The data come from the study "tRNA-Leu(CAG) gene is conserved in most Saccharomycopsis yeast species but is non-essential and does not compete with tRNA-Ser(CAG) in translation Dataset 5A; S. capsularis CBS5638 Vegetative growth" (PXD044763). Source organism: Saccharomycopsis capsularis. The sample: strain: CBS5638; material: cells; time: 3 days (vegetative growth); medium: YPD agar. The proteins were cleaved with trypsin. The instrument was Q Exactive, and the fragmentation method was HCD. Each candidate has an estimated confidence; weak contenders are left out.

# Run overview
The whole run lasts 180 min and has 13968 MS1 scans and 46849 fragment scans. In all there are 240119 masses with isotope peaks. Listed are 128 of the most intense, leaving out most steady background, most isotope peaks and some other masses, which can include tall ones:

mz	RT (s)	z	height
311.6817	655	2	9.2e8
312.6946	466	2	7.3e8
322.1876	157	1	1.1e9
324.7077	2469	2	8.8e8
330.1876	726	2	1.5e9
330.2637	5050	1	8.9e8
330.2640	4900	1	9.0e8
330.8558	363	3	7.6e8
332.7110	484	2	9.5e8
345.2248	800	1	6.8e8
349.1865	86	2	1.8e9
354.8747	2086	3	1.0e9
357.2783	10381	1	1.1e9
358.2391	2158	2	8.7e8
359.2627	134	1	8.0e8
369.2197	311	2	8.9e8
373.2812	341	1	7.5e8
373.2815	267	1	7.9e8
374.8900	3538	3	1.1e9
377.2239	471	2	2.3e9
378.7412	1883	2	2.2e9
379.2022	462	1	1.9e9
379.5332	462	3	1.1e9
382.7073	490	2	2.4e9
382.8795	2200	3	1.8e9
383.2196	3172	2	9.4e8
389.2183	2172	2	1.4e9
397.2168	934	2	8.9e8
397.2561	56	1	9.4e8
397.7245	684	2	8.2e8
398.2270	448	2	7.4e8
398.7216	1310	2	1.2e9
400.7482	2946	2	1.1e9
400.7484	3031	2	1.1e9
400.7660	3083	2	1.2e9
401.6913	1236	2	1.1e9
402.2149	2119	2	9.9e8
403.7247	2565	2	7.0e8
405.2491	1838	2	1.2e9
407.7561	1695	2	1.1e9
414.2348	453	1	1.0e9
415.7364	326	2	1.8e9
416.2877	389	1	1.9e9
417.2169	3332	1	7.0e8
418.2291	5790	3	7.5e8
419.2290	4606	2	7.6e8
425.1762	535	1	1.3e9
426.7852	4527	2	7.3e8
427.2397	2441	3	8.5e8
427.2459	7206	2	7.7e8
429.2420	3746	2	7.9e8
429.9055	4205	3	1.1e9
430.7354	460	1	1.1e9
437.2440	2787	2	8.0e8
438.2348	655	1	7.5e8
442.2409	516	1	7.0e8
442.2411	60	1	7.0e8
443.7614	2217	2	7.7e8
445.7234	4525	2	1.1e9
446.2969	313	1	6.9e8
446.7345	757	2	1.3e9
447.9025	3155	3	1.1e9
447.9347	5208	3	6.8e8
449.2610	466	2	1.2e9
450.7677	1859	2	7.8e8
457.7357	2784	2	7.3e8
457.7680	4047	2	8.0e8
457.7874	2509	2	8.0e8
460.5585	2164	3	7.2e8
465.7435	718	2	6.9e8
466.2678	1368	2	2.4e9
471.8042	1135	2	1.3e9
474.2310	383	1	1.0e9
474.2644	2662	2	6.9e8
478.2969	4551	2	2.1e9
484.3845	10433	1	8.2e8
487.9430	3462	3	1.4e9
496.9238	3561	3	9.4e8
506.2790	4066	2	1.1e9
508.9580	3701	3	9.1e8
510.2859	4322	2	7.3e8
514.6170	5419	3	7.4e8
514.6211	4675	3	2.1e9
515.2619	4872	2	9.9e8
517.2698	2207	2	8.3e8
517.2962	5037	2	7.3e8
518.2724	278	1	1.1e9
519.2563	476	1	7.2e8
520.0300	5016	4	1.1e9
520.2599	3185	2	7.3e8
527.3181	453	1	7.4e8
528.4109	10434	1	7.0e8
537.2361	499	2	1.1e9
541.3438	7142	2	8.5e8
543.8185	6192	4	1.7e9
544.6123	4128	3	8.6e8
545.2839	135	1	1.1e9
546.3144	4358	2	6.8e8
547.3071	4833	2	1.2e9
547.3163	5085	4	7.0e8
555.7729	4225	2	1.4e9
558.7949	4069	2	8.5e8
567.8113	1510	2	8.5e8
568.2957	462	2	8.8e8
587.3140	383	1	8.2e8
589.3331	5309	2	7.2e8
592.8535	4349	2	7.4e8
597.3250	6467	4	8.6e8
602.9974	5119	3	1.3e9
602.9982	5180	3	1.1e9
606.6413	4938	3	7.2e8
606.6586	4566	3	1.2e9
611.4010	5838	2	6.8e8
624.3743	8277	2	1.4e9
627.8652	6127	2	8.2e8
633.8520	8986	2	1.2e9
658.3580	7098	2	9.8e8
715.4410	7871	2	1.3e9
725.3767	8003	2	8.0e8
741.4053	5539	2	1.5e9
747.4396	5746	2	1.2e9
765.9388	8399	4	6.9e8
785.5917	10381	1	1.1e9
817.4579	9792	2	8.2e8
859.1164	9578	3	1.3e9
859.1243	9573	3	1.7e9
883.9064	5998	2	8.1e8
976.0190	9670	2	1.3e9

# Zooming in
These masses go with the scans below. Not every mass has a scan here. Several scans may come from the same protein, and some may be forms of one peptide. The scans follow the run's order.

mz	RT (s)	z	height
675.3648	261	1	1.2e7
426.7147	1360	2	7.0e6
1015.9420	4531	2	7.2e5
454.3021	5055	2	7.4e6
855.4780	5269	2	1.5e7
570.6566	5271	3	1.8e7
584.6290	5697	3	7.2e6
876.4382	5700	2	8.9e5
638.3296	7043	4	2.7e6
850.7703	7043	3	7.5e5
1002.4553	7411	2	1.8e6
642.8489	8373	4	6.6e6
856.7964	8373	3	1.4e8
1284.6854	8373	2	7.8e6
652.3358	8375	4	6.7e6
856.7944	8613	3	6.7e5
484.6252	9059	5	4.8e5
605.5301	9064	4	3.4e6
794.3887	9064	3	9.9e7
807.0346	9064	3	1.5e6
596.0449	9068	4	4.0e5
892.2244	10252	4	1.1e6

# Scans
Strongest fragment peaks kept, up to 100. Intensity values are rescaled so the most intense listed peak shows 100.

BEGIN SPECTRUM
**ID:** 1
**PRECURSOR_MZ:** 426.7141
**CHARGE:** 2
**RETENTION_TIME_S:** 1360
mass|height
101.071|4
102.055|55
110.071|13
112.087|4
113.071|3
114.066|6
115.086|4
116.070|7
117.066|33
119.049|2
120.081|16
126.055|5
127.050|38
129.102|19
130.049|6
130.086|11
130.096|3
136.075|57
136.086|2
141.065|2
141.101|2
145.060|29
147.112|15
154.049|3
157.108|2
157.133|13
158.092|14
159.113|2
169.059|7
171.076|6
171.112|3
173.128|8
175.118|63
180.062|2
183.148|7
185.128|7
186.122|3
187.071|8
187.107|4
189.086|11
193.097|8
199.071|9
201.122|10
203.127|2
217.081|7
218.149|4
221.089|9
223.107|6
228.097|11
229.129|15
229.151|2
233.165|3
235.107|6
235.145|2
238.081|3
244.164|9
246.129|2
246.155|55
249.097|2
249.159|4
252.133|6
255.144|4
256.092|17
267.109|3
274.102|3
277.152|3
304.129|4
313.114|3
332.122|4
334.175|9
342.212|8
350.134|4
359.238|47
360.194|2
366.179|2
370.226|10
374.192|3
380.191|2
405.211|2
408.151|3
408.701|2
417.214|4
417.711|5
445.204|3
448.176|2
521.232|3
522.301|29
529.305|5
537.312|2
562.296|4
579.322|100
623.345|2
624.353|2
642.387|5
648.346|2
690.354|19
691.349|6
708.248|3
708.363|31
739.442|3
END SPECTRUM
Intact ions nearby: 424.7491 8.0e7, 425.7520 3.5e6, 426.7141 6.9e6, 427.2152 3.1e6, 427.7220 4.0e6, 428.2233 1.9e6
Candidate: GSEGYLAR
ID confidence: high
Annotated peaks:
m/z 102.055: imm(E)
m/z 112.087: imm(R-NH3)
m/z 117.066: a2
m/z 127.050: b2-H2O
m/z 136.075: imm(Y)
m/z 145.060: b2
m/z 157.108: y1-H2O
m/z 157.133: int LA-CO
m/z 158.092: y1-NH3
m/z 169.059: int EG-H2O
m/z 175.118: y1
m/z 185.128: int LA
m/z 187.071: int EG
m/z 189.086: int SE-CO
m/z 193.097: int GY-CO
m/z 199.071: int SE-H2O
m/z 217.081: int SE
m/z 221.089: int GY
m/z 229.129: y2-NH3
m/z 246.155: y2
m/z 249.159: int YL-CO
m/z 256.092: b3-H2O
m/z 274.102: b3
m/z 277.152: int YL
m/z 313.114: b4-H2O
m/z 332.122: int EGY-H2O
m/z 334.175: int GYL
m/z 342.212: y3-NH3
m/z 350.134: int EGY
m/z 359.238: y3
m/z 405.211: int GYLA
m/z 417.711: p-H2O++
m/z 522.301: y4
m/z 562.296: y5-NH3
m/z 579.322: y5
m/z 690.354: y6-H2O
m/z 708.363: y6

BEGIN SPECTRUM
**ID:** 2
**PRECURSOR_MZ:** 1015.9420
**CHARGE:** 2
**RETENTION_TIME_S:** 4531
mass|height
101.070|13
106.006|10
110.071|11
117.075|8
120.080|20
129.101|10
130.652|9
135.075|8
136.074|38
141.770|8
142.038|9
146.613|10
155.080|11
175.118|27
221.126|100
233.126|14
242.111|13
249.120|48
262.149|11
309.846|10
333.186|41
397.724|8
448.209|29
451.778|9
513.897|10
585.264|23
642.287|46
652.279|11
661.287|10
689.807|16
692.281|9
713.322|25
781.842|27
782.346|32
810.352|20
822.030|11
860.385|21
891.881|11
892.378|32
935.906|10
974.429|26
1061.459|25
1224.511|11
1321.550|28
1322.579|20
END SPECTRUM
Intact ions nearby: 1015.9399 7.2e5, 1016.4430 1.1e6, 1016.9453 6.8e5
Candidate: KQWEVSC(cam)YGSIDEGDEK selected as M+1
ID confidence: low
Annotated peaks:
m/z 101.070: imm(Q)
m/z 129.101: y1-H2O
m/z 136.074: imm(Y)
m/z 448.209: y4
m/z 661.287: b11-NH3++
m/z 692.281: y6
m/z 892.378: y8

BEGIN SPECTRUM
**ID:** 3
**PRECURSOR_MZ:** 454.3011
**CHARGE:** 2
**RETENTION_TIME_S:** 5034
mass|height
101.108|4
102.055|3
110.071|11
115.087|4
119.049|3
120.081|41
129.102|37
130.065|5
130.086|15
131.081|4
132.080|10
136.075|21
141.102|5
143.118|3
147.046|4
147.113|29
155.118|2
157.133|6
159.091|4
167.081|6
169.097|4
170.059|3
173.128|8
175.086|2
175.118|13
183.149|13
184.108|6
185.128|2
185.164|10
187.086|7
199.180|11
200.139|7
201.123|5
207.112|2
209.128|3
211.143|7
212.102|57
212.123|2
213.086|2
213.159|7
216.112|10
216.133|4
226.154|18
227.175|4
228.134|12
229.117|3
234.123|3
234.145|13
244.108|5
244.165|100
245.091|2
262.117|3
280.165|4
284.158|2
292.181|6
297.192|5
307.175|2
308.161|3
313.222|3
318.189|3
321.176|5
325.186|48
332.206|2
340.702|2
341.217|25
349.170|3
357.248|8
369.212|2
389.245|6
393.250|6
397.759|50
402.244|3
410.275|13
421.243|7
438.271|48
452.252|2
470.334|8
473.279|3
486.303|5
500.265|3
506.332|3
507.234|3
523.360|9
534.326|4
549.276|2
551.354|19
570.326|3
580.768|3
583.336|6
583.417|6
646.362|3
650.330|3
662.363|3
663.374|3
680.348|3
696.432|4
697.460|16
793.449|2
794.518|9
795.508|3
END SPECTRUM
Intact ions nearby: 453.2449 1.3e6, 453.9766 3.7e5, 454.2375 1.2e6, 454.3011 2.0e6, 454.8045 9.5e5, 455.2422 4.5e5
Candidate: IPNILIPK
ID confidence: high
Annotated peaks:
m/z 101.108: imm(K)
m/z 129.102: y1-H2O
m/z 130.086: y1-NH3
m/z 147.113: y1
m/z 183.149: a2
m/z 184.108: int PN-CO
m/z 199.180: int IL-CO
m/z 200.139: int NI-CO
m/z 211.143: b2
m/z 212.102: int PN
m/z 226.154: y2-H2O
m/z 227.175: int IL
m/z 228.134: int NI
m/z 244.165: y2
m/z 297.192: a3
m/z 307.175: b3-H2O
m/z 308.161: b3-NH3
m/z 325.186: b3
m/z 341.217: int NIL
m/z 357.248: y3
m/z 389.245: y7-NH3++
m/z 397.759: y7++
m/z 410.275: a4
m/z 421.243: b4-NH3
m/z 438.271: b4
m/z 470.334: y4
m/z 523.360: a5
m/z 534.326: b5-NH3
m/z 551.354: b5
m/z 583.417: y5
m/z 697.460: y6
m/z 794.518: y7

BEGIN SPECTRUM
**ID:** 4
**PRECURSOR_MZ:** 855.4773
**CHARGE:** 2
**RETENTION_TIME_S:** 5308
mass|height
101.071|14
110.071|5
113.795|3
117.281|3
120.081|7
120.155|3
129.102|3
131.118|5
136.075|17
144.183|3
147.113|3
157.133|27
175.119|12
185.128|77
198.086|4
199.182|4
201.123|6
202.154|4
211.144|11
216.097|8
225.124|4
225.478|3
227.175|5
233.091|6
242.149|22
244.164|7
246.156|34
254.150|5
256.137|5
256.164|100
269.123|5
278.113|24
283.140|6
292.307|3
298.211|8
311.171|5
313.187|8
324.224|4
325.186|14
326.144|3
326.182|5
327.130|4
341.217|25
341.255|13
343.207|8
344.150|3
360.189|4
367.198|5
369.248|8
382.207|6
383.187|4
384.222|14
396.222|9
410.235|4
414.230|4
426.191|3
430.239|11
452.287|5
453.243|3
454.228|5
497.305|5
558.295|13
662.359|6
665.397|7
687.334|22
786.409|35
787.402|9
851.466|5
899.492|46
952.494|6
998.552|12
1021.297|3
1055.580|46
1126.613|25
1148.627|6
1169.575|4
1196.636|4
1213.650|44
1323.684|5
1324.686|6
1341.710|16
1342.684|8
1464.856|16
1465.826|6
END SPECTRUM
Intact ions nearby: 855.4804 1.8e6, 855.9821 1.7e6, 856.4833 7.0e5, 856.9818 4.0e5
Candidate: IAALQSAGVIVEQSPAR
ID confidence: high
Annotated peaks:
m/z 101.071: imm(Q)
m/z 157.133: a2
m/z 175.119: y1
m/z 185.128: b2
m/z 198.086: int QS-H2O
m/z 216.097: int QS
m/z 242.149: int LQ
m/z 246.156: y2
m/z 256.164: b3
m/z 313.187: int ALQ
m/z 326.182: y3-NH3
m/z 341.217: int AGVI
m/z 341.255: a4
m/z 343.207: y3
m/z 369.248: b4
m/z 384.222: int AALQ
m/z 430.239: y4
m/z 497.305: b5
m/z 558.295: y5
m/z 662.359: y13-H2O++
m/z 687.334: y6
m/z 786.409: y7
m/z 899.492: y8
m/z 998.552: y9
m/z 1055.580: y10
m/z 1126.613: y11
m/z 1196.636: y12-NH3
m/z 1213.650: y12
m/z 1323.684: y13-H2O
m/z 1324.686: y13-NH3
m/z 1341.710: y13

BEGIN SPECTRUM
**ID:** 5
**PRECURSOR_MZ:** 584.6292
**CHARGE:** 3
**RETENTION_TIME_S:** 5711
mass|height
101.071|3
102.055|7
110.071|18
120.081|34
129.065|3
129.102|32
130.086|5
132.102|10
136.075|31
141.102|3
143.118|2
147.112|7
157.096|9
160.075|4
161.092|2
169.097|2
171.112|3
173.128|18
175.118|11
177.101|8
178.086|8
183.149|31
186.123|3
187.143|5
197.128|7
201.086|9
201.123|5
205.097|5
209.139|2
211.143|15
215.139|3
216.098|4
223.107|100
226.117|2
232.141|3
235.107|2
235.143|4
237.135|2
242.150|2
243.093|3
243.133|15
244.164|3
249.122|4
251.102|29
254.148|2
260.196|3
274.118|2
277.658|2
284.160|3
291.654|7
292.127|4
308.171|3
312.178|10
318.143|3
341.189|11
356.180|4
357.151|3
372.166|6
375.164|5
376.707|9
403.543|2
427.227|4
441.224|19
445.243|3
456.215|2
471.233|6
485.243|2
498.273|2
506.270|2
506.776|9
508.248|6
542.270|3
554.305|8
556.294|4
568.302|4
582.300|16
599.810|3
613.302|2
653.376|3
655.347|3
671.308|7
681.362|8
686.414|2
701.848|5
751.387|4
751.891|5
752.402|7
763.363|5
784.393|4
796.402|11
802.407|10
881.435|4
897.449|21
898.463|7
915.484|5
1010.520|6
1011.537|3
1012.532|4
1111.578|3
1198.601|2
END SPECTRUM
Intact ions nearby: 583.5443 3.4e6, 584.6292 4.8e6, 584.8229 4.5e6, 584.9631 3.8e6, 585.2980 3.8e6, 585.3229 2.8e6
Candidate: SYVGFSTITNQIEHR
ID confidence: high
Annotated peaks:
m/z 101.071: imm(Q)
m/z 102.055: imm(E)
m/z 110.071: imm(H)
m/z 120.081: imm(F)
m/z 129.102: int VG-CO
m/z 136.075: imm(Y)
m/z 157.096: int VG
m/z 175.118: y1
m/z 177.101: int GF-CO
m/z 187.143: int TI-CO
m/z 197.128: int TI-H2O
m/z 205.097: int GF
m/z 215.139: int TI
m/z 216.098: int TN
m/z 223.107: a2
m/z 235.107: int FS
m/z 242.150: int QI
m/z 243.133: int IE
m/z 251.102: b2
m/z 274.118: int GFS-H2O
m/z 277.658: y4++
m/z 292.127: int GFS
m/z 312.178: y2
m/z 441.224: y3
m/z 508.248: int QIEH
m/z 554.305: y4
m/z 556.294: y9++
m/z 599.810: y10++
m/z 701.848: y12++
m/z 751.387: y13++
m/z 751.891: y13++ isotope
m/z 796.402: y6
m/z 897.449: y7
m/z 1010.520: y8
m/z 1111.578: y9
m/z 1198.601: y10

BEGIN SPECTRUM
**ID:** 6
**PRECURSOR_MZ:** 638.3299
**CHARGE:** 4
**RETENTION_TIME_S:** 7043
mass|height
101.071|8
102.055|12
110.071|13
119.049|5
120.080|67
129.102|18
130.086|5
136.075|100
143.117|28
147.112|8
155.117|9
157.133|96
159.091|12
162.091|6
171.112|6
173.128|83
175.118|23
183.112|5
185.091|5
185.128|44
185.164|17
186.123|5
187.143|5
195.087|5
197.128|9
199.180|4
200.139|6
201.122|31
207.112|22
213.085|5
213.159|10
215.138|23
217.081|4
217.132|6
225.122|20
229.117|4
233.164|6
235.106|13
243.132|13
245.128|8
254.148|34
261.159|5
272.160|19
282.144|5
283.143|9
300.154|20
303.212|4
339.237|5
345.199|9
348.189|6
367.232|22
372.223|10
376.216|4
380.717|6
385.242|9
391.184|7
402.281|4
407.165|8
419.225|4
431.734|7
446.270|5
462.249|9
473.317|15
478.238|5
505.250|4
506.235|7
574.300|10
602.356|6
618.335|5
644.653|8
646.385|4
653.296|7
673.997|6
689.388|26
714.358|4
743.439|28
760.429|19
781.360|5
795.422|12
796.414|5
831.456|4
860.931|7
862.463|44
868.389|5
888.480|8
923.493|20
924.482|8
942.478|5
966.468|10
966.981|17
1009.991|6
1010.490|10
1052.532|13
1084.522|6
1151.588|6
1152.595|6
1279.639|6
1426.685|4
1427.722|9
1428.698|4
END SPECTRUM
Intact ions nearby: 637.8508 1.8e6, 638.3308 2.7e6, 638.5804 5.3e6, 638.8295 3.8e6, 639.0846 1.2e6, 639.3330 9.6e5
Candidate: ALSIFSPDGHVFQVEYASEAVKR
ID confidence: high
Annotated peaks:
m/z 101.071: imm(Q)
m/z 102.055: imm(E)
m/z 110.071: imm(H)
m/z 120.080: imm(F)
m/z 136.075: imm(Y)
m/z 143.117: int AV-CO
m/z 157.133: a2
m/z 171.112: int AV
m/z 173.128: int LS-CO
m/z 175.118: y1
m/z 183.112: int LS-H2O
m/z 185.091: int SP
m/z 185.128: b2
m/z 195.087: int GH
m/z 201.122: int LS
m/z 207.112: int FS-CO
m/z 213.085: int PD
m/z 217.081: int SE
m/z 229.117: int VE
m/z 233.164: int IF-CO
m/z 235.106: int FS
m/z 254.148: y7+++
m/z 261.159: int IF
m/z 272.160: b3
m/z 282.144: int EAV-H2O
m/z 300.154: int EAV
m/z 303.212: y2
m/z 345.199: y6++
m/z 348.189: int SIF
m/z 367.232: b4-H2O
m/z 380.717: y7++
m/z 385.242: b4
m/z 402.281: y3
m/z 407.165: int PDGH
m/z 462.249: y8++
m/z 473.317: y4
m/z 506.235: int PDGHV
m/z 602.356: y5
m/z 644.653: y17+++
m/z 653.296: int PDGHVF
m/z 689.388: y6
m/z 760.429: y7
m/z 923.493: y8
m/z 966.468: y17++
m/z 1009.991: y18++
m/z 1010.490: y18++ isotope
m/z 1052.532: y9
m/z 1151.588: y10
m/z 1152.595: y10 isotope
m/z 1279.639: y11

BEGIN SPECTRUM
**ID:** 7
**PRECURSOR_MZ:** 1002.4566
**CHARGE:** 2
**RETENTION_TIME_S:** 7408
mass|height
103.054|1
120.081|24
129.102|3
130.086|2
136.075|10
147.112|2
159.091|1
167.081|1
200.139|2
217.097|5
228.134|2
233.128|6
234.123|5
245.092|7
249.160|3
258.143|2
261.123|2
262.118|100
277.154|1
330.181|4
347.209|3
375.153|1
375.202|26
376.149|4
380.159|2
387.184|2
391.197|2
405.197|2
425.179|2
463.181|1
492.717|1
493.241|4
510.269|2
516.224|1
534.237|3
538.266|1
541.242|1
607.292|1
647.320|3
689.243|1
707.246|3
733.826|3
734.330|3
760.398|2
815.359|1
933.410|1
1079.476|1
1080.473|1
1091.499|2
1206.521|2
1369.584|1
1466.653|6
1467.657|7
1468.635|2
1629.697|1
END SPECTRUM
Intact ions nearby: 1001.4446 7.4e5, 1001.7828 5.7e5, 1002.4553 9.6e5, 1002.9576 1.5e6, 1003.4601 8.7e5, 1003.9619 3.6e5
Candidate: FNIYPYDSEDLLEEEK
ID confidence: high
Annotated peaks:
m/z 120.081: imm(F)
m/z 129.102: y1-H2O
m/z 130.086: y1-NH3
m/z 136.075: imm(Y)
m/z 147.112: y1
m/z 200.139: int NI-CO
m/z 228.134: int NI
m/z 233.128: int YP-CO
m/z 234.123: a2
m/z 245.092: b2-NH3
m/z 249.160: int IY-CO
m/z 258.143: y2-H2O
m/z 261.123: int YP
m/z 262.118: b2
m/z 277.154: int IY
m/z 347.209: a3
m/z 375.202: b3
m/z 376.149: int PYD
m/z 387.184: y3-H2O
m/z 391.197: int NIY
m/z 405.197: y3
m/z 463.181: int PYDS
m/z 510.269: a4
m/z 516.224: y4-H2O
m/z 534.237: y4
m/z 538.266: b4
m/z 647.320: y5
m/z 707.246: int PYDSED
m/z 733.826: y12++
m/z 734.330: y12++ isotope
m/z 760.398: y6
m/z 815.359: y13++
m/z 1091.499: y9
m/z 1206.521: y10
m/z 1369.584: y11
m/z 1466.653: y12
m/z 1467.657: y12 isotope
m/z 1629.697: y13

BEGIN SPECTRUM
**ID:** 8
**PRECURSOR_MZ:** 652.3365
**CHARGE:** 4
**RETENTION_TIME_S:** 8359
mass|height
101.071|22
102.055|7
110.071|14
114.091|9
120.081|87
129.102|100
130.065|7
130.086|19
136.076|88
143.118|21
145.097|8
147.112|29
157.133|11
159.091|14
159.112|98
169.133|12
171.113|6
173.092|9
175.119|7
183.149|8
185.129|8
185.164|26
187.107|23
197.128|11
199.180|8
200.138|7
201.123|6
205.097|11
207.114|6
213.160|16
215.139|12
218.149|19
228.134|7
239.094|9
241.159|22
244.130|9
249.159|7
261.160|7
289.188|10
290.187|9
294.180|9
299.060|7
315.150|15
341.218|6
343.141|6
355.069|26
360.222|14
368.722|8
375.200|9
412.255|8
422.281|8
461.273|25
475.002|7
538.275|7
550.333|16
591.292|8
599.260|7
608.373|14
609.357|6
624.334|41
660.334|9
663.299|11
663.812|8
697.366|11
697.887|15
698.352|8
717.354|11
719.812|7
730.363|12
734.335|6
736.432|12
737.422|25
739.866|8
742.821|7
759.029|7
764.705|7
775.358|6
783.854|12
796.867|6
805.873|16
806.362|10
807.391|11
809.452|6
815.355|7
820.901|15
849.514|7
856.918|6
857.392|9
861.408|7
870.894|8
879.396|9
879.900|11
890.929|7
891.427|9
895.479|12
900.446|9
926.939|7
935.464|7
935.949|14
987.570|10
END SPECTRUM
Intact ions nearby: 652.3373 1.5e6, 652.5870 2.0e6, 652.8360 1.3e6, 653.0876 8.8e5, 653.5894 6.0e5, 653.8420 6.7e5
Candidate: SVKPPVQLFGLEGTYASALYSAAAK and a potassium ion in place of a proton (+37.956 Da), position not fixed by the fragments
ID confidence: low
Annotated peaks:
m/z 101.071: imm(Q)
m/z 120.081: imm(F)
m/z 129.102: y1-H2O
m/z 130.086: y1-NH3
m/z 136.076: imm(Y)
m/z 145.097: y3++
m/z 147.112: y1
m/z 159.112: a2
m/z 187.107: b2
m/z 200.138: y2-H2O
m/z 201.123: y2-NH3
m/z 218.149: y2
m/z 289.188: y3
m/z 294.180: int PPV
m/z 341.218: int VQL
m/z 360.222: y4
m/z 368.722: b7++
m/z 412.255: b4
m/z 608.373: b6
m/z 736.432: b7
m/z 796.867: y16-H2O++
m/z 805.873: y16++
m/z 849.514: b8
m/z 870.894: y17-NH3++
m/z 879.396: y17++
m/z 879.900: y17++ isotope
m/z 926.939: y18-H2O++
m/z 935.949: y18++

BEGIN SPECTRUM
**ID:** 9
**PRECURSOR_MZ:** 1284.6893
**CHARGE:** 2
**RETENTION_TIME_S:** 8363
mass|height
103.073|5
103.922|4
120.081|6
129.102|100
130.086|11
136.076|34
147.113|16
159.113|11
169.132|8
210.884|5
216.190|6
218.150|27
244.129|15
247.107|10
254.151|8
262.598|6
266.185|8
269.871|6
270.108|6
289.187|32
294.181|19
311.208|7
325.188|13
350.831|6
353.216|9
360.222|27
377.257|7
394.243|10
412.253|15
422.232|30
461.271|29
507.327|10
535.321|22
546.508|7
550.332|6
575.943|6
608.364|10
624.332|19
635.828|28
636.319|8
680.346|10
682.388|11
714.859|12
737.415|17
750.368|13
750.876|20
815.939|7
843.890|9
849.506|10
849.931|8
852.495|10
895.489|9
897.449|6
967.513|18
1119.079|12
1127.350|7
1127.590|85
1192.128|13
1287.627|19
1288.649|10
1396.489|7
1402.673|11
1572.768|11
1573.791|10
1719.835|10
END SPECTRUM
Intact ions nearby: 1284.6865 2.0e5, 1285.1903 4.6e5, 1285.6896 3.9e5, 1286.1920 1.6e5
Candidate: SVKPPVQLFGLEGTYASALYSAAAK
ID confidence: fairly high
Annotated peaks:
m/z 120.081: imm(F)
m/z 129.102: y1-H2O
m/z 130.086: y1-NH3
m/z 136.076: imm(Y)
m/z 147.113: y1
m/z 159.113: a2
m/z 218.150: y2
m/z 289.187: y3
m/z 294.181: int PPV
m/z 360.222: y4
m/z 394.243: b4-H2O
m/z 412.253: b4
m/z 535.321: int PPVQL
m/z 608.364: b6
m/z 682.388: int PPVQLF
m/z 849.506: b8
m/z 1119.079: y22-NH3++
m/z 1127.590: y22++
m/z 1402.673: y14
m/z 1572.768: y16
m/z 1719.835: y17

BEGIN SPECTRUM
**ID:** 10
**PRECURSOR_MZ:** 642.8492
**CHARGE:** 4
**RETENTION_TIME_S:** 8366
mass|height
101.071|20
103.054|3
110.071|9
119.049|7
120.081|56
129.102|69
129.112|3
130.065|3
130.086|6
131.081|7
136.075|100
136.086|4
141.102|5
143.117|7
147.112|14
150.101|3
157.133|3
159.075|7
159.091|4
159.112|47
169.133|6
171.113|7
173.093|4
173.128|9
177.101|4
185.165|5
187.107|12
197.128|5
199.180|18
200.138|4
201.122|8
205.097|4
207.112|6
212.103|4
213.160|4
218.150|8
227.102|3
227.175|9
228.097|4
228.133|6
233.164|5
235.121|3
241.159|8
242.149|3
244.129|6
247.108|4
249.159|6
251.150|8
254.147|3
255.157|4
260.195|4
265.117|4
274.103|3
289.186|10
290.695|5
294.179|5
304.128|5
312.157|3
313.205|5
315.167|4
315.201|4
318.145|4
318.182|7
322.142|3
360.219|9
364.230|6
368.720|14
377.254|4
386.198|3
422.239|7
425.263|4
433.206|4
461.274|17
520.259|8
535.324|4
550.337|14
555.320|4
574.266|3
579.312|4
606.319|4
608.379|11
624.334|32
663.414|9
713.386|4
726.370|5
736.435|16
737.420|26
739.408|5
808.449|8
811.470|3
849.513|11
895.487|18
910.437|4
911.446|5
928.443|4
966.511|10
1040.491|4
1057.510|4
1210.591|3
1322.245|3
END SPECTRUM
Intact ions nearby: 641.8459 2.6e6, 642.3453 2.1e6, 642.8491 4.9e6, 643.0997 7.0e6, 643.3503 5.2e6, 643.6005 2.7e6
The same neutral mass as scan 9, at another charge and at about the same time. Shared peaks include that scan's b6, b8, y1, y2, y3 and y4.
Candidate: SVKPPVQLFGLEGTYASALYSAAAK
ID confidence: fairly high
Annotated peaks:
m/z 101.071: imm(Q)
m/z 120.081: imm(F)
m/z 129.102: y1-H2O
m/z 130.086: y1-NH3
m/z 136.075: imm(Y)
m/z 147.112: y1
m/z 159.112: a2
m/z 187.107: b2
m/z 200.138: y2-H2O
m/z 201.122: y2-NH3
m/z 218.150: y2
m/z 255.157: b5++
m/z 289.186: y3
m/z 294.179: int PPV
m/z 315.201: b3
m/z 318.182: int LFG
m/z 360.219: y4
m/z 368.720: b7++
m/z 422.239: int PPVQ
m/z 425.263: b8++
m/z 535.324: int PPVQL
m/z 608.379: b6
m/z 736.435: b7
m/z 849.513: b8

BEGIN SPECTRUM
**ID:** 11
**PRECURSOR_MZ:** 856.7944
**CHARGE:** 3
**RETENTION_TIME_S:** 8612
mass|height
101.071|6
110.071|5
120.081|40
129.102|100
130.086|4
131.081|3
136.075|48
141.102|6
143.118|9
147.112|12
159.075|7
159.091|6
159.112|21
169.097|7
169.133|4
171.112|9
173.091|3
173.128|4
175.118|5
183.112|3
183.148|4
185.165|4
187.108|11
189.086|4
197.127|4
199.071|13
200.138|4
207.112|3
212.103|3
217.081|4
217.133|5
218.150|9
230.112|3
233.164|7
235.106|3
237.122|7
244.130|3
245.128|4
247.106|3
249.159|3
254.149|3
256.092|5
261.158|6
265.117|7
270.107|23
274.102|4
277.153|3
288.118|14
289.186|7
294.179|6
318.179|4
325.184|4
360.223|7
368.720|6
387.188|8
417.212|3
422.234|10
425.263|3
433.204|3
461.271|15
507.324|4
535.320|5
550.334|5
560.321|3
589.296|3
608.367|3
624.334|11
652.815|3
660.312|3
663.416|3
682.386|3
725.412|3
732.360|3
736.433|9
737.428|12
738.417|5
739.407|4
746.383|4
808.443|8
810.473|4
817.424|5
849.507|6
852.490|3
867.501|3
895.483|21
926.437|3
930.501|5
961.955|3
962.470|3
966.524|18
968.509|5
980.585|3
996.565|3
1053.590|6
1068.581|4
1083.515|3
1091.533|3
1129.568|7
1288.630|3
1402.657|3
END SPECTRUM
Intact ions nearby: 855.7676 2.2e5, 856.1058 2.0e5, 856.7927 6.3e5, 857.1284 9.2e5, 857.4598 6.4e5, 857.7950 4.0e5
Same neutral mass as scan 9, in a different charge state, but 4 min later. Recurring here: scan 9's b6, b8, y1, y2, y3 and y4.
Candidate: SVKPPVQLFGLEGTYASALYSAAAK
ID confidence: fairly high
Annotated peaks:
m/z 101.071: imm(Q)
m/z 120.081: imm(F)
m/z 129.102: y1-H2O
m/z 130.086: y1-NH3
m/z 136.075: imm(Y)
m/z 147.112: y1
m/z 159.112: a2
m/z 169.097: b2-H2O
m/z 187.108: b2
m/z 200.138: y2-H2O
m/z 212.103: int ASA-H2O
m/z 218.150: y2
m/z 230.112: int ASA
m/z 270.107: int EGT-H2O
m/z 288.118: int EGT
m/z 289.186: y3
m/z 294.179: int PPV
m/z 318.179: int LFG
m/z 325.184: int PVQ
m/z 360.223: y4
m/z 368.720: b7++
m/z 425.263: b8++
m/z 535.320: int PPVQL
m/z 608.367: b6
m/z 682.386: int PPVQLF
m/z 736.433: b7
m/z 849.507: b8

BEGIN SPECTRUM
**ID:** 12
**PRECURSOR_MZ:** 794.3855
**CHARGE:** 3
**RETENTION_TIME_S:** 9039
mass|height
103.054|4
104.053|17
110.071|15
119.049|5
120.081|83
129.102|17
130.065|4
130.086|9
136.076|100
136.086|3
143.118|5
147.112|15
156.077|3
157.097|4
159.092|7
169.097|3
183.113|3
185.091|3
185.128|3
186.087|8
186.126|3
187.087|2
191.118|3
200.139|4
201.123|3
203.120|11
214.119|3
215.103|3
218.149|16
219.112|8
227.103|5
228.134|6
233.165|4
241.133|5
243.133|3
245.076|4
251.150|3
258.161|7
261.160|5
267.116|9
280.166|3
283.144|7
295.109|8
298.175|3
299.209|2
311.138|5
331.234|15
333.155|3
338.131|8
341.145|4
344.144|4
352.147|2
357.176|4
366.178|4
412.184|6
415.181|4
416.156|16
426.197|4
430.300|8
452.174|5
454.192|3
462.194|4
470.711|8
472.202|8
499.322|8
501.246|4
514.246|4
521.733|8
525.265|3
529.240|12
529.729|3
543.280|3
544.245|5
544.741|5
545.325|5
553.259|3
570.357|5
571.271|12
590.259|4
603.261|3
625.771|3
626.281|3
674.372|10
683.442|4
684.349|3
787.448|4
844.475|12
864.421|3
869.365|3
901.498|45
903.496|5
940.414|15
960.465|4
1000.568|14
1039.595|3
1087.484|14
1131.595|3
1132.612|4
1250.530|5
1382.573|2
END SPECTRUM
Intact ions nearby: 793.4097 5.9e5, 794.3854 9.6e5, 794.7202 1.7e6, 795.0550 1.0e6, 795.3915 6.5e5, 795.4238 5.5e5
Candidate: YDHLPENAFYMVGGIEDVLAK
ID confidence: high
Annotated peaks:
m/z 104.053: imm(M)
m/z 110.071: imm(H)
m/z 120.081: imm(F)
m/z 129.102: y1-H2O
m/z 130.086: y1-NH3
m/z 136.076: imm(Y)
m/z 147.112: y1
m/z 157.097: int VG
m/z 185.128: int LA
m/z 186.087: int NA
m/z 191.118: int AF-CO
m/z 200.139: y2-H2O
m/z 201.123: y2-NH3
m/z 214.119: int VGG
m/z 215.103: int DV
m/z 218.149: y2
m/z 219.112: int AF
m/z 227.103: int PE
m/z 228.134: int GGI
m/z 243.133: int IE
m/z 245.076: int ED
m/z 251.150: int HL
m/z 267.116: int YM-CO
m/z 283.144: int FY-CO
m/z 295.109: int YM
m/z 311.138: int FY
m/z 331.234: y3
m/z 333.155: int NAF
m/z 341.145: int PEN
m/z 344.144: int EDV
m/z 357.176: int GGIE
m/z 366.178: int DHL
m/z 412.184: int PENA
m/z 415.181: int GIED
m/z 416.156: b3
m/z 430.300: y4
m/z 462.194: b8-NH3++
m/z 470.711: b8++
m/z 501.246: a4
m/z 529.240: b4
m/z 544.245: b9++
m/z 545.325: y5
m/z 625.771: b10++
m/z 674.372: y6
m/z 787.448: y7
m/z 844.475: y8
m/z 869.365: b7
m/z 901.498: y9
m/z 940.414: b8
m/z 1000.568: y10
m/z 1087.484: b9
m/z 1131.595: y11
m/z 1250.530: b10

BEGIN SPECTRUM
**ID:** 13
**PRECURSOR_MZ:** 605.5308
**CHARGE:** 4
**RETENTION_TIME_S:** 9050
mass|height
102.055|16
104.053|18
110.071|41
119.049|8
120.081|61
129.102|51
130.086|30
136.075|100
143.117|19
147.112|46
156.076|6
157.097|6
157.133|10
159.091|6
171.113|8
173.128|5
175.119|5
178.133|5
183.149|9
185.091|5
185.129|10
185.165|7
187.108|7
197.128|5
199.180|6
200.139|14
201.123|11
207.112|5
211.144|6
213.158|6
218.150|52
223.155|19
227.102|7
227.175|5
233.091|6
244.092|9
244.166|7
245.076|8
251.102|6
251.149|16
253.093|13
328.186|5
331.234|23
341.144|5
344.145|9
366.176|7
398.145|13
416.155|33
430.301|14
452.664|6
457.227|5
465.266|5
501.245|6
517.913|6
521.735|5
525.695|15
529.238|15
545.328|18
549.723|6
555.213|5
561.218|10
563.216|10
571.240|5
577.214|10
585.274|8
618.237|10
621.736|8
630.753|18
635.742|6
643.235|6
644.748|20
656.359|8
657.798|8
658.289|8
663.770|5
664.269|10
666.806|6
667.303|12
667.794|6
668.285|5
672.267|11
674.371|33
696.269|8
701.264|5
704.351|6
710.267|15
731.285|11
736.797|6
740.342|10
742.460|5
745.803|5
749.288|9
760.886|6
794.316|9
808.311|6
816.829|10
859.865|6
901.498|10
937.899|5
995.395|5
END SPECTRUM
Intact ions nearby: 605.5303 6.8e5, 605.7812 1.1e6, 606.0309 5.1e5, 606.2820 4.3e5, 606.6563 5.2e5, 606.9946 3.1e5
Compared with scan 12, this peptide measures about 37.96 Da heavier. Recurring here: scan 12's b4, y1, y2, y3, y4, y5, y6 and y9. Shifted by that mass, divided by the ion's charge: scan 12's b9++ to 563.216, b10++ to 644.748.
Candidate: YDHLPENAFYMVGGIEDVLAK plus a potassium ion in place of a proton (+37.956 Da), site not determined
ID confidence: fairly high
Annotated peaks:
m/z 102.055: imm(E)
m/z 104.053: imm(M)
m/z 110.071: imm(H)
m/z 120.081: imm(F)
m/z 129.102: y1-H2O
m/z 130.086: y1-NH3
m/z 136.075: imm(Y)
m/z 143.117: int GI-CO
m/z 147.112: y1
m/z 157.097: int VG
m/z 157.133: int LA-CO
m/z 171.113: int GI
m/z 183.149: int LP-CO
m/z 185.129: int LA
m/z 185.165: int VL-CO
m/z 200.139: y2-H2O
m/z 201.123: y2-NH3
m/z 211.144: int LP
m/z 213.158: int VL
m/z 218.150: y2
m/z 223.155: int HL-CO
m/z 245.076: int ED
m/z 251.102: a2
m/z 251.149: int HL
m/z 253.093: int DH
m/z 328.186: int DVL
m/z 331.234: y3
m/z 344.145: int EDV
m/z 366.176: int DHL
m/z 398.145: b3-H2O
m/z 416.155: b3
m/z 430.301: y4
m/z 457.227: int IEDV
m/z 501.245: a4
m/z 529.238: b4
m/z 545.328: y5
m/z 563.216: b9++
m/z 635.742: b10-H2O++
m/z 644.748: b10++
m/z 656.359: y6-H2O
m/z 674.371: y6
m/z 701.264: b11-H2O++
m/z 710.267: b11++
m/z 808.311: b14-NH3++
m/z 816.829: b14++
m/z 901.498: y9
m/z 937.899: b16++

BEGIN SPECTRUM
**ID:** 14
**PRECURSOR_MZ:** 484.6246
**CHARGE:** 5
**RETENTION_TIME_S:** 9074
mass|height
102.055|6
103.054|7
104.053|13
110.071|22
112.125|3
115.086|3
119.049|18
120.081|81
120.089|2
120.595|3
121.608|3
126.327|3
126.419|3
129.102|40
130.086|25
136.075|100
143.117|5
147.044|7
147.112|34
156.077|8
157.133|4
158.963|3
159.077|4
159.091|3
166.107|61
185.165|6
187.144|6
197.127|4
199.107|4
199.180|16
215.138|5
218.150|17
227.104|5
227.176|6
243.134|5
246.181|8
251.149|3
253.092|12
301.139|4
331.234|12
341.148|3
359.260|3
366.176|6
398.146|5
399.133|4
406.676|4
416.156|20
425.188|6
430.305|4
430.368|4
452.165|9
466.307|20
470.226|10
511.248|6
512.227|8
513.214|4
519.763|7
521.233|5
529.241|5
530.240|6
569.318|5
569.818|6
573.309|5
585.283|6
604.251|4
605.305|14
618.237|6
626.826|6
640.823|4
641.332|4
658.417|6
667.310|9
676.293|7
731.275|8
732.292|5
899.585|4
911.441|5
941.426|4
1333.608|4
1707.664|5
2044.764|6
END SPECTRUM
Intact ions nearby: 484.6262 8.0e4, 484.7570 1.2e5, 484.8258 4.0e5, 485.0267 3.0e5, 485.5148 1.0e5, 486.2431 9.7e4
Candidate: YDHLPENAFYMVGGIEDVLAK with a calcium ion in place of two protons (+37.947 Da); the site is not settled
ID confidence: low
Annotated peaks:
m/z 102.055: imm(E)
m/z 104.053: imm(M)
m/z 110.071: imm(H)
m/z 120.081: imm(F)
m/z 129.102: y1-H2O
m/z 130.086: y1-NH3
m/z 136.075: imm(Y)
m/z 147.112: y1
m/z 199.107: int PE-CO
m/z 218.150: y2
m/z 227.104: int PE
m/z 251.149: int HL
m/z 253.092: int DH
m/z 331.234: y3
m/z 341.148: int PEN
m/z 366.176: int DHL
m/z 398.146: b3-H2O
m/z 416.156: b3
m/z 430.305: y4
m/z 470.226: y9++
m/z 511.248: y10-NH3++
m/z 513.214: int AFYM
m/z 519.763: y10++
m/z 529.241: b4
m/z 585.283: y11++

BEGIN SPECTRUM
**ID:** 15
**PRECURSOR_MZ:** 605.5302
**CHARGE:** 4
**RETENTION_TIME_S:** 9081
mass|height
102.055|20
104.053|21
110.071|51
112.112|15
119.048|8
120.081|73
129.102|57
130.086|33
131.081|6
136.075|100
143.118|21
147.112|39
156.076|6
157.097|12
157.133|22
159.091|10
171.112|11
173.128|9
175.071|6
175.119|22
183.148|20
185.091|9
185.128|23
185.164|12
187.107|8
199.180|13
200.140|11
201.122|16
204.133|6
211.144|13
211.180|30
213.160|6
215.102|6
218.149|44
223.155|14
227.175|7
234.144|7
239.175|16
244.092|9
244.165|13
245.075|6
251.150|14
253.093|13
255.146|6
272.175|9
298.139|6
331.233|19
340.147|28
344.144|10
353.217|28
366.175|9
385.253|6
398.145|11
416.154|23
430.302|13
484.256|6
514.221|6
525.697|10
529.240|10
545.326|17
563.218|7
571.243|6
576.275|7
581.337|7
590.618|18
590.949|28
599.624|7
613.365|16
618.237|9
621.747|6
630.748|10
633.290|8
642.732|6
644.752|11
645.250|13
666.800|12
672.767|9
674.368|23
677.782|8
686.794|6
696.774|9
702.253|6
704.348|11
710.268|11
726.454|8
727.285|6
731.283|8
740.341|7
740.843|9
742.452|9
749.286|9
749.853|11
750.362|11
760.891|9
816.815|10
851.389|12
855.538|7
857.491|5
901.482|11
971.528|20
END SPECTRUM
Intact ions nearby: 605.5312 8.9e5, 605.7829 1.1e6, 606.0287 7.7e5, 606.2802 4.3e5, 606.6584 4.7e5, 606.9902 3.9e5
Same precursor as scan 13. The peaks in common include that scan's b14++, y1, y2, y3, y4, y5, y6 and y9.
Candidate: YDHLPENAFYMVGGIEDVLAK plus a potassium ion in place of a proton (+37.956 Da), site not determined
ID confidence: fairly high
Annotated peaks:
m/z 102.055: imm(E)
m/z 104.053: imm(M)
m/z 110.071: imm(H)
m/z 120.081: imm(F)
m/z 129.102: y1-H2O
m/z 130.086: y1-NH3
m/z 136.075: imm(Y)
m/z 147.112: y1
m/z 200.140: y2-H2O
m/z 201.122: y2-NH3
m/z 218.149: y2
m/z 331.233: y3
m/z 344.144: int EDV
m/z 366.175: int DHL
m/z 398.145: b3-H2O
m/z 416.154: b3
m/z 430.302: y4
m/z 529.240: b4
m/z 545.326: y5
m/z 563.218: b9++
m/z 644.752: b10++
m/z 645.250: b10++ isotope
m/z 674.368: y6
m/z 710.268: b11++
m/z 816.815: b14++
m/z 901.482: y9

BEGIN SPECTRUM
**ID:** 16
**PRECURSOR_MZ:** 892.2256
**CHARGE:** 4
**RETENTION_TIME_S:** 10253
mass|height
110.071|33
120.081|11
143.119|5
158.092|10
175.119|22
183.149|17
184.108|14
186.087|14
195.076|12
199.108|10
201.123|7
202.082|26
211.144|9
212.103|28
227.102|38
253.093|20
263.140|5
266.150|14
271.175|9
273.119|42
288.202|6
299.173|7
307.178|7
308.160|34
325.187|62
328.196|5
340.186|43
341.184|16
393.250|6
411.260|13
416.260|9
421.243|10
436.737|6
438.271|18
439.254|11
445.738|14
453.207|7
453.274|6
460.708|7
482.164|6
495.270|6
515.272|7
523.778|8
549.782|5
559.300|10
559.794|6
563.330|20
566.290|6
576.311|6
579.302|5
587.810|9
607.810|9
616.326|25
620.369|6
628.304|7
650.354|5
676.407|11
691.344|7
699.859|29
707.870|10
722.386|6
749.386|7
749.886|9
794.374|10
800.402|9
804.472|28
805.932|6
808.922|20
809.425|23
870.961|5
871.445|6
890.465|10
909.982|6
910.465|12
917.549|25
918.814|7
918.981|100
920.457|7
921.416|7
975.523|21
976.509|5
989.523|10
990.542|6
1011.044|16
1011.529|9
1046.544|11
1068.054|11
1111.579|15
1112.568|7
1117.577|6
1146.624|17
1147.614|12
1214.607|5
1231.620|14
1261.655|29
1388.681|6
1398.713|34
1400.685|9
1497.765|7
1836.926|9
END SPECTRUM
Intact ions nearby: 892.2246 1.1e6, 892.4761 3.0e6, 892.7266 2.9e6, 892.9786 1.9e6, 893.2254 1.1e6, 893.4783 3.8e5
Candidate: NPILSIHDVGAGGLSNALPELVHDNDLGAIFQLR
ID confidence: high
Annotated peaks:
m/z 110.071: imm(H)
m/z 120.081: imm(F)
m/z 158.092: y1-NH3
m/z 175.119: y1
m/z 183.149: int PI-CO
m/z 184.108: a2
m/z 186.087: int NA
m/z 195.076: b2-NH3
m/z 199.108: int PE-CO
m/z 201.123: int LS
m/z 202.082: int SN
m/z 211.144: int PI
m/z 212.103: b2
m/z 227.102: int PE
m/z 253.093: int HD
m/z 271.175: y2-NH3
m/z 273.119: int SNA
m/z 288.202: y2
m/z 307.178: b3-H2O
m/z 308.160: b3-NH3
m/z 325.187: b3
m/z 340.186: int LPE
m/z 411.260: int PILS
m/z 416.260: y3
m/z 421.243: b4-NH3
m/z 436.737: b8-H2O++
m/z 438.271: b4
m/z 439.254: int PELV
m/z 445.738: b8++
m/z 453.207: int SIHD
m/z 482.164: int HDND
m/z 495.270: b9++
m/z 515.272: b10-NH3++
m/z 523.778: b10++
m/z 559.300: b11++
m/z 563.330: y4
m/z 576.311: int PELVH
m/z 579.302: b12-NH3++
m/z 587.810: b12++
m/z 607.810: b13-NH3++
m/z 616.326: b13++
m/z 620.369: b6-H2O
m/z 676.407: y5
m/z 691.344: y12-NH3++
m/z 699.859: y12++
m/z 707.870: b15-NH3++
m/z 749.386: y13++
m/z 749.886: y13++ isotope
m/z 800.402: b17-NH3++
m/z 804.472: y7
m/z 805.932: y14++
m/z 808.922: b17++
m/z 809.425: b17++ isotope
m/z 890.465: b8
m/z 909.982: y16-H2O++
m/z 910.465: y16-NH3++
m/z 917.549: y8
m/z 918.981: y16++
m/z 975.523: y17++
m/z 989.523: b9
m/z 1011.044: y18++
m/z 1046.544: b10
m/z 1068.054: y19++
m/z 1111.579: y20++
m/z 1146.624: y10
m/z 1214.607: b13-NH3
m/z 1231.620: b13
m/z 1261.655: y11
m/z 1398.713: y12
m/z 1497.765: y13
m/z 1836.926: y16

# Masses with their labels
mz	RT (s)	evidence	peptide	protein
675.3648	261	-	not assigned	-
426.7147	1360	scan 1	GSEGYLAR	Septin (A0AAV5QK21)
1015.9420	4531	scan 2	KQWEVSC(cam)YGSIDEGDEK selected as M+1 (only a guess)	Dolichyl-phosphate-mannose--protein mannosyltransferase (A0AAV5QVH7), if the peptide is right
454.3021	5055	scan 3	IPNILIPK	non-specific serine/threonine protein kinase (A0AAV5QI90)
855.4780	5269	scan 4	IAALQSAGVIVEQSPAR	Succinate--CoA ligase [ADP-forming] subunit alpha, mitochondrial (A0AAV5QTI8)
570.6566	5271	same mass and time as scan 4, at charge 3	IAALQSAGVIVEQSPAR	Succinate--CoA ligase [ADP-forming] subunit alpha, mitochondrial (A0AAV5QTI8)
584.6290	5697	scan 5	SYVGFSTITNQIEHR	Cell division control protein 10 (A0AAV5QLK1)
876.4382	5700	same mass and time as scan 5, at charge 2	SYVGFSTITNQIEHR	Cell division control protein 10 (A0AAV5QLK1)
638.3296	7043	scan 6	ALSIFSPDGHVFQVEYASEAVKR	Proteasome core particle subunit alpha 4 (A0AAV5QJV1)
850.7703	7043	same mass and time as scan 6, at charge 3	ALSIFSPDGHVFQVEYASEAVKR	Proteasome core particle subunit alpha 4 (A0AAV5QJV1)
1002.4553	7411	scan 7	FNIYPYDSEDLLEEEK	Cell division control protein 10 (A0AAV5QLK1)
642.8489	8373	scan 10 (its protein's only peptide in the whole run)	SVKPPVQLFGLEGTYASALYSAAAK	ATP synthase subunit 5, mitochondrial (A0AAV5QLQ5) (rests on one peptide)
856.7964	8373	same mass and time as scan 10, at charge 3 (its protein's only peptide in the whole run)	SVKPPVQLFGLEGTYASALYSAAAK	ATP synthase subunit 5, mitochondrial (A0AAV5QLQ5) (rests on one peptide)
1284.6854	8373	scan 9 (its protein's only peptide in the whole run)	SVKPPVQLFGLEGTYASALYSAAAK	ATP synthase subunit 5, mitochondrial (A0AAV5QLQ5) (rests on one peptide)
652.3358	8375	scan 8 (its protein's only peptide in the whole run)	SVKPPVQLFGLEGTYASALYSAAAK, carrying a potassium ion in place of a proton (+37.956 Da) at an undetermined site (only a guess)	ATP synthase subunit 5, mitochondrial (A0AAV5QLQ5), if the peptide is right (rests on one peptide)
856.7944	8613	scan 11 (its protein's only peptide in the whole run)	SVKPPVQLFGLEGTYASALYSAAAK	ATP synthase subunit 5, mitochondrial (A0AAV5QLQ5) (rests on one peptide)
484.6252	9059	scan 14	YDHLPENAFYMVGGIEDVLAK with a calcium ion in place of two protons (+37.947 Da) (unlocalised) (only a guess)	ATP synthase subunit beta (A0AAV5QQN3), if the peptide is right
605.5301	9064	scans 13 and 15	YDHLPENAFYMVGGIEDVLAK + a potassium ion in place of a proton (+37.956 Da) (site open)	ATP synthase subunit beta (A0AAV5QQN3)
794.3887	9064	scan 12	YDHLPENAFYMVGGIEDVLAK	ATP synthase subunit beta (A0AAV5QQN3)
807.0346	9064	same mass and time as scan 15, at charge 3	YDHLPENAFYMVGGIEDVLAK plus a potassium ion in place of a proton (+37.956 Da), site not determined	ATP synthase subunit beta (A0AAV5QQN3)
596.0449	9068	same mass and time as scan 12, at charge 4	YDHLPENAFYMVGGIEDVLAK	ATP synthase subunit beta (A0AAV5QQN3)
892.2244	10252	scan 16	NPILSIHDVGAGGLSNALPELVHDNDLGAIFQLR	Phosphoribosylformylglycinamidine synthase (A0AAV5QQ65)

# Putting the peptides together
- Scans 5 and 7: 2 peptides of Cell division control protein 10 (DASC09_023780, A0AAV5QLK1, Saccharomycopsis crataegensis). These scans cover residues 20-34 and 213-228 of its 326 residues.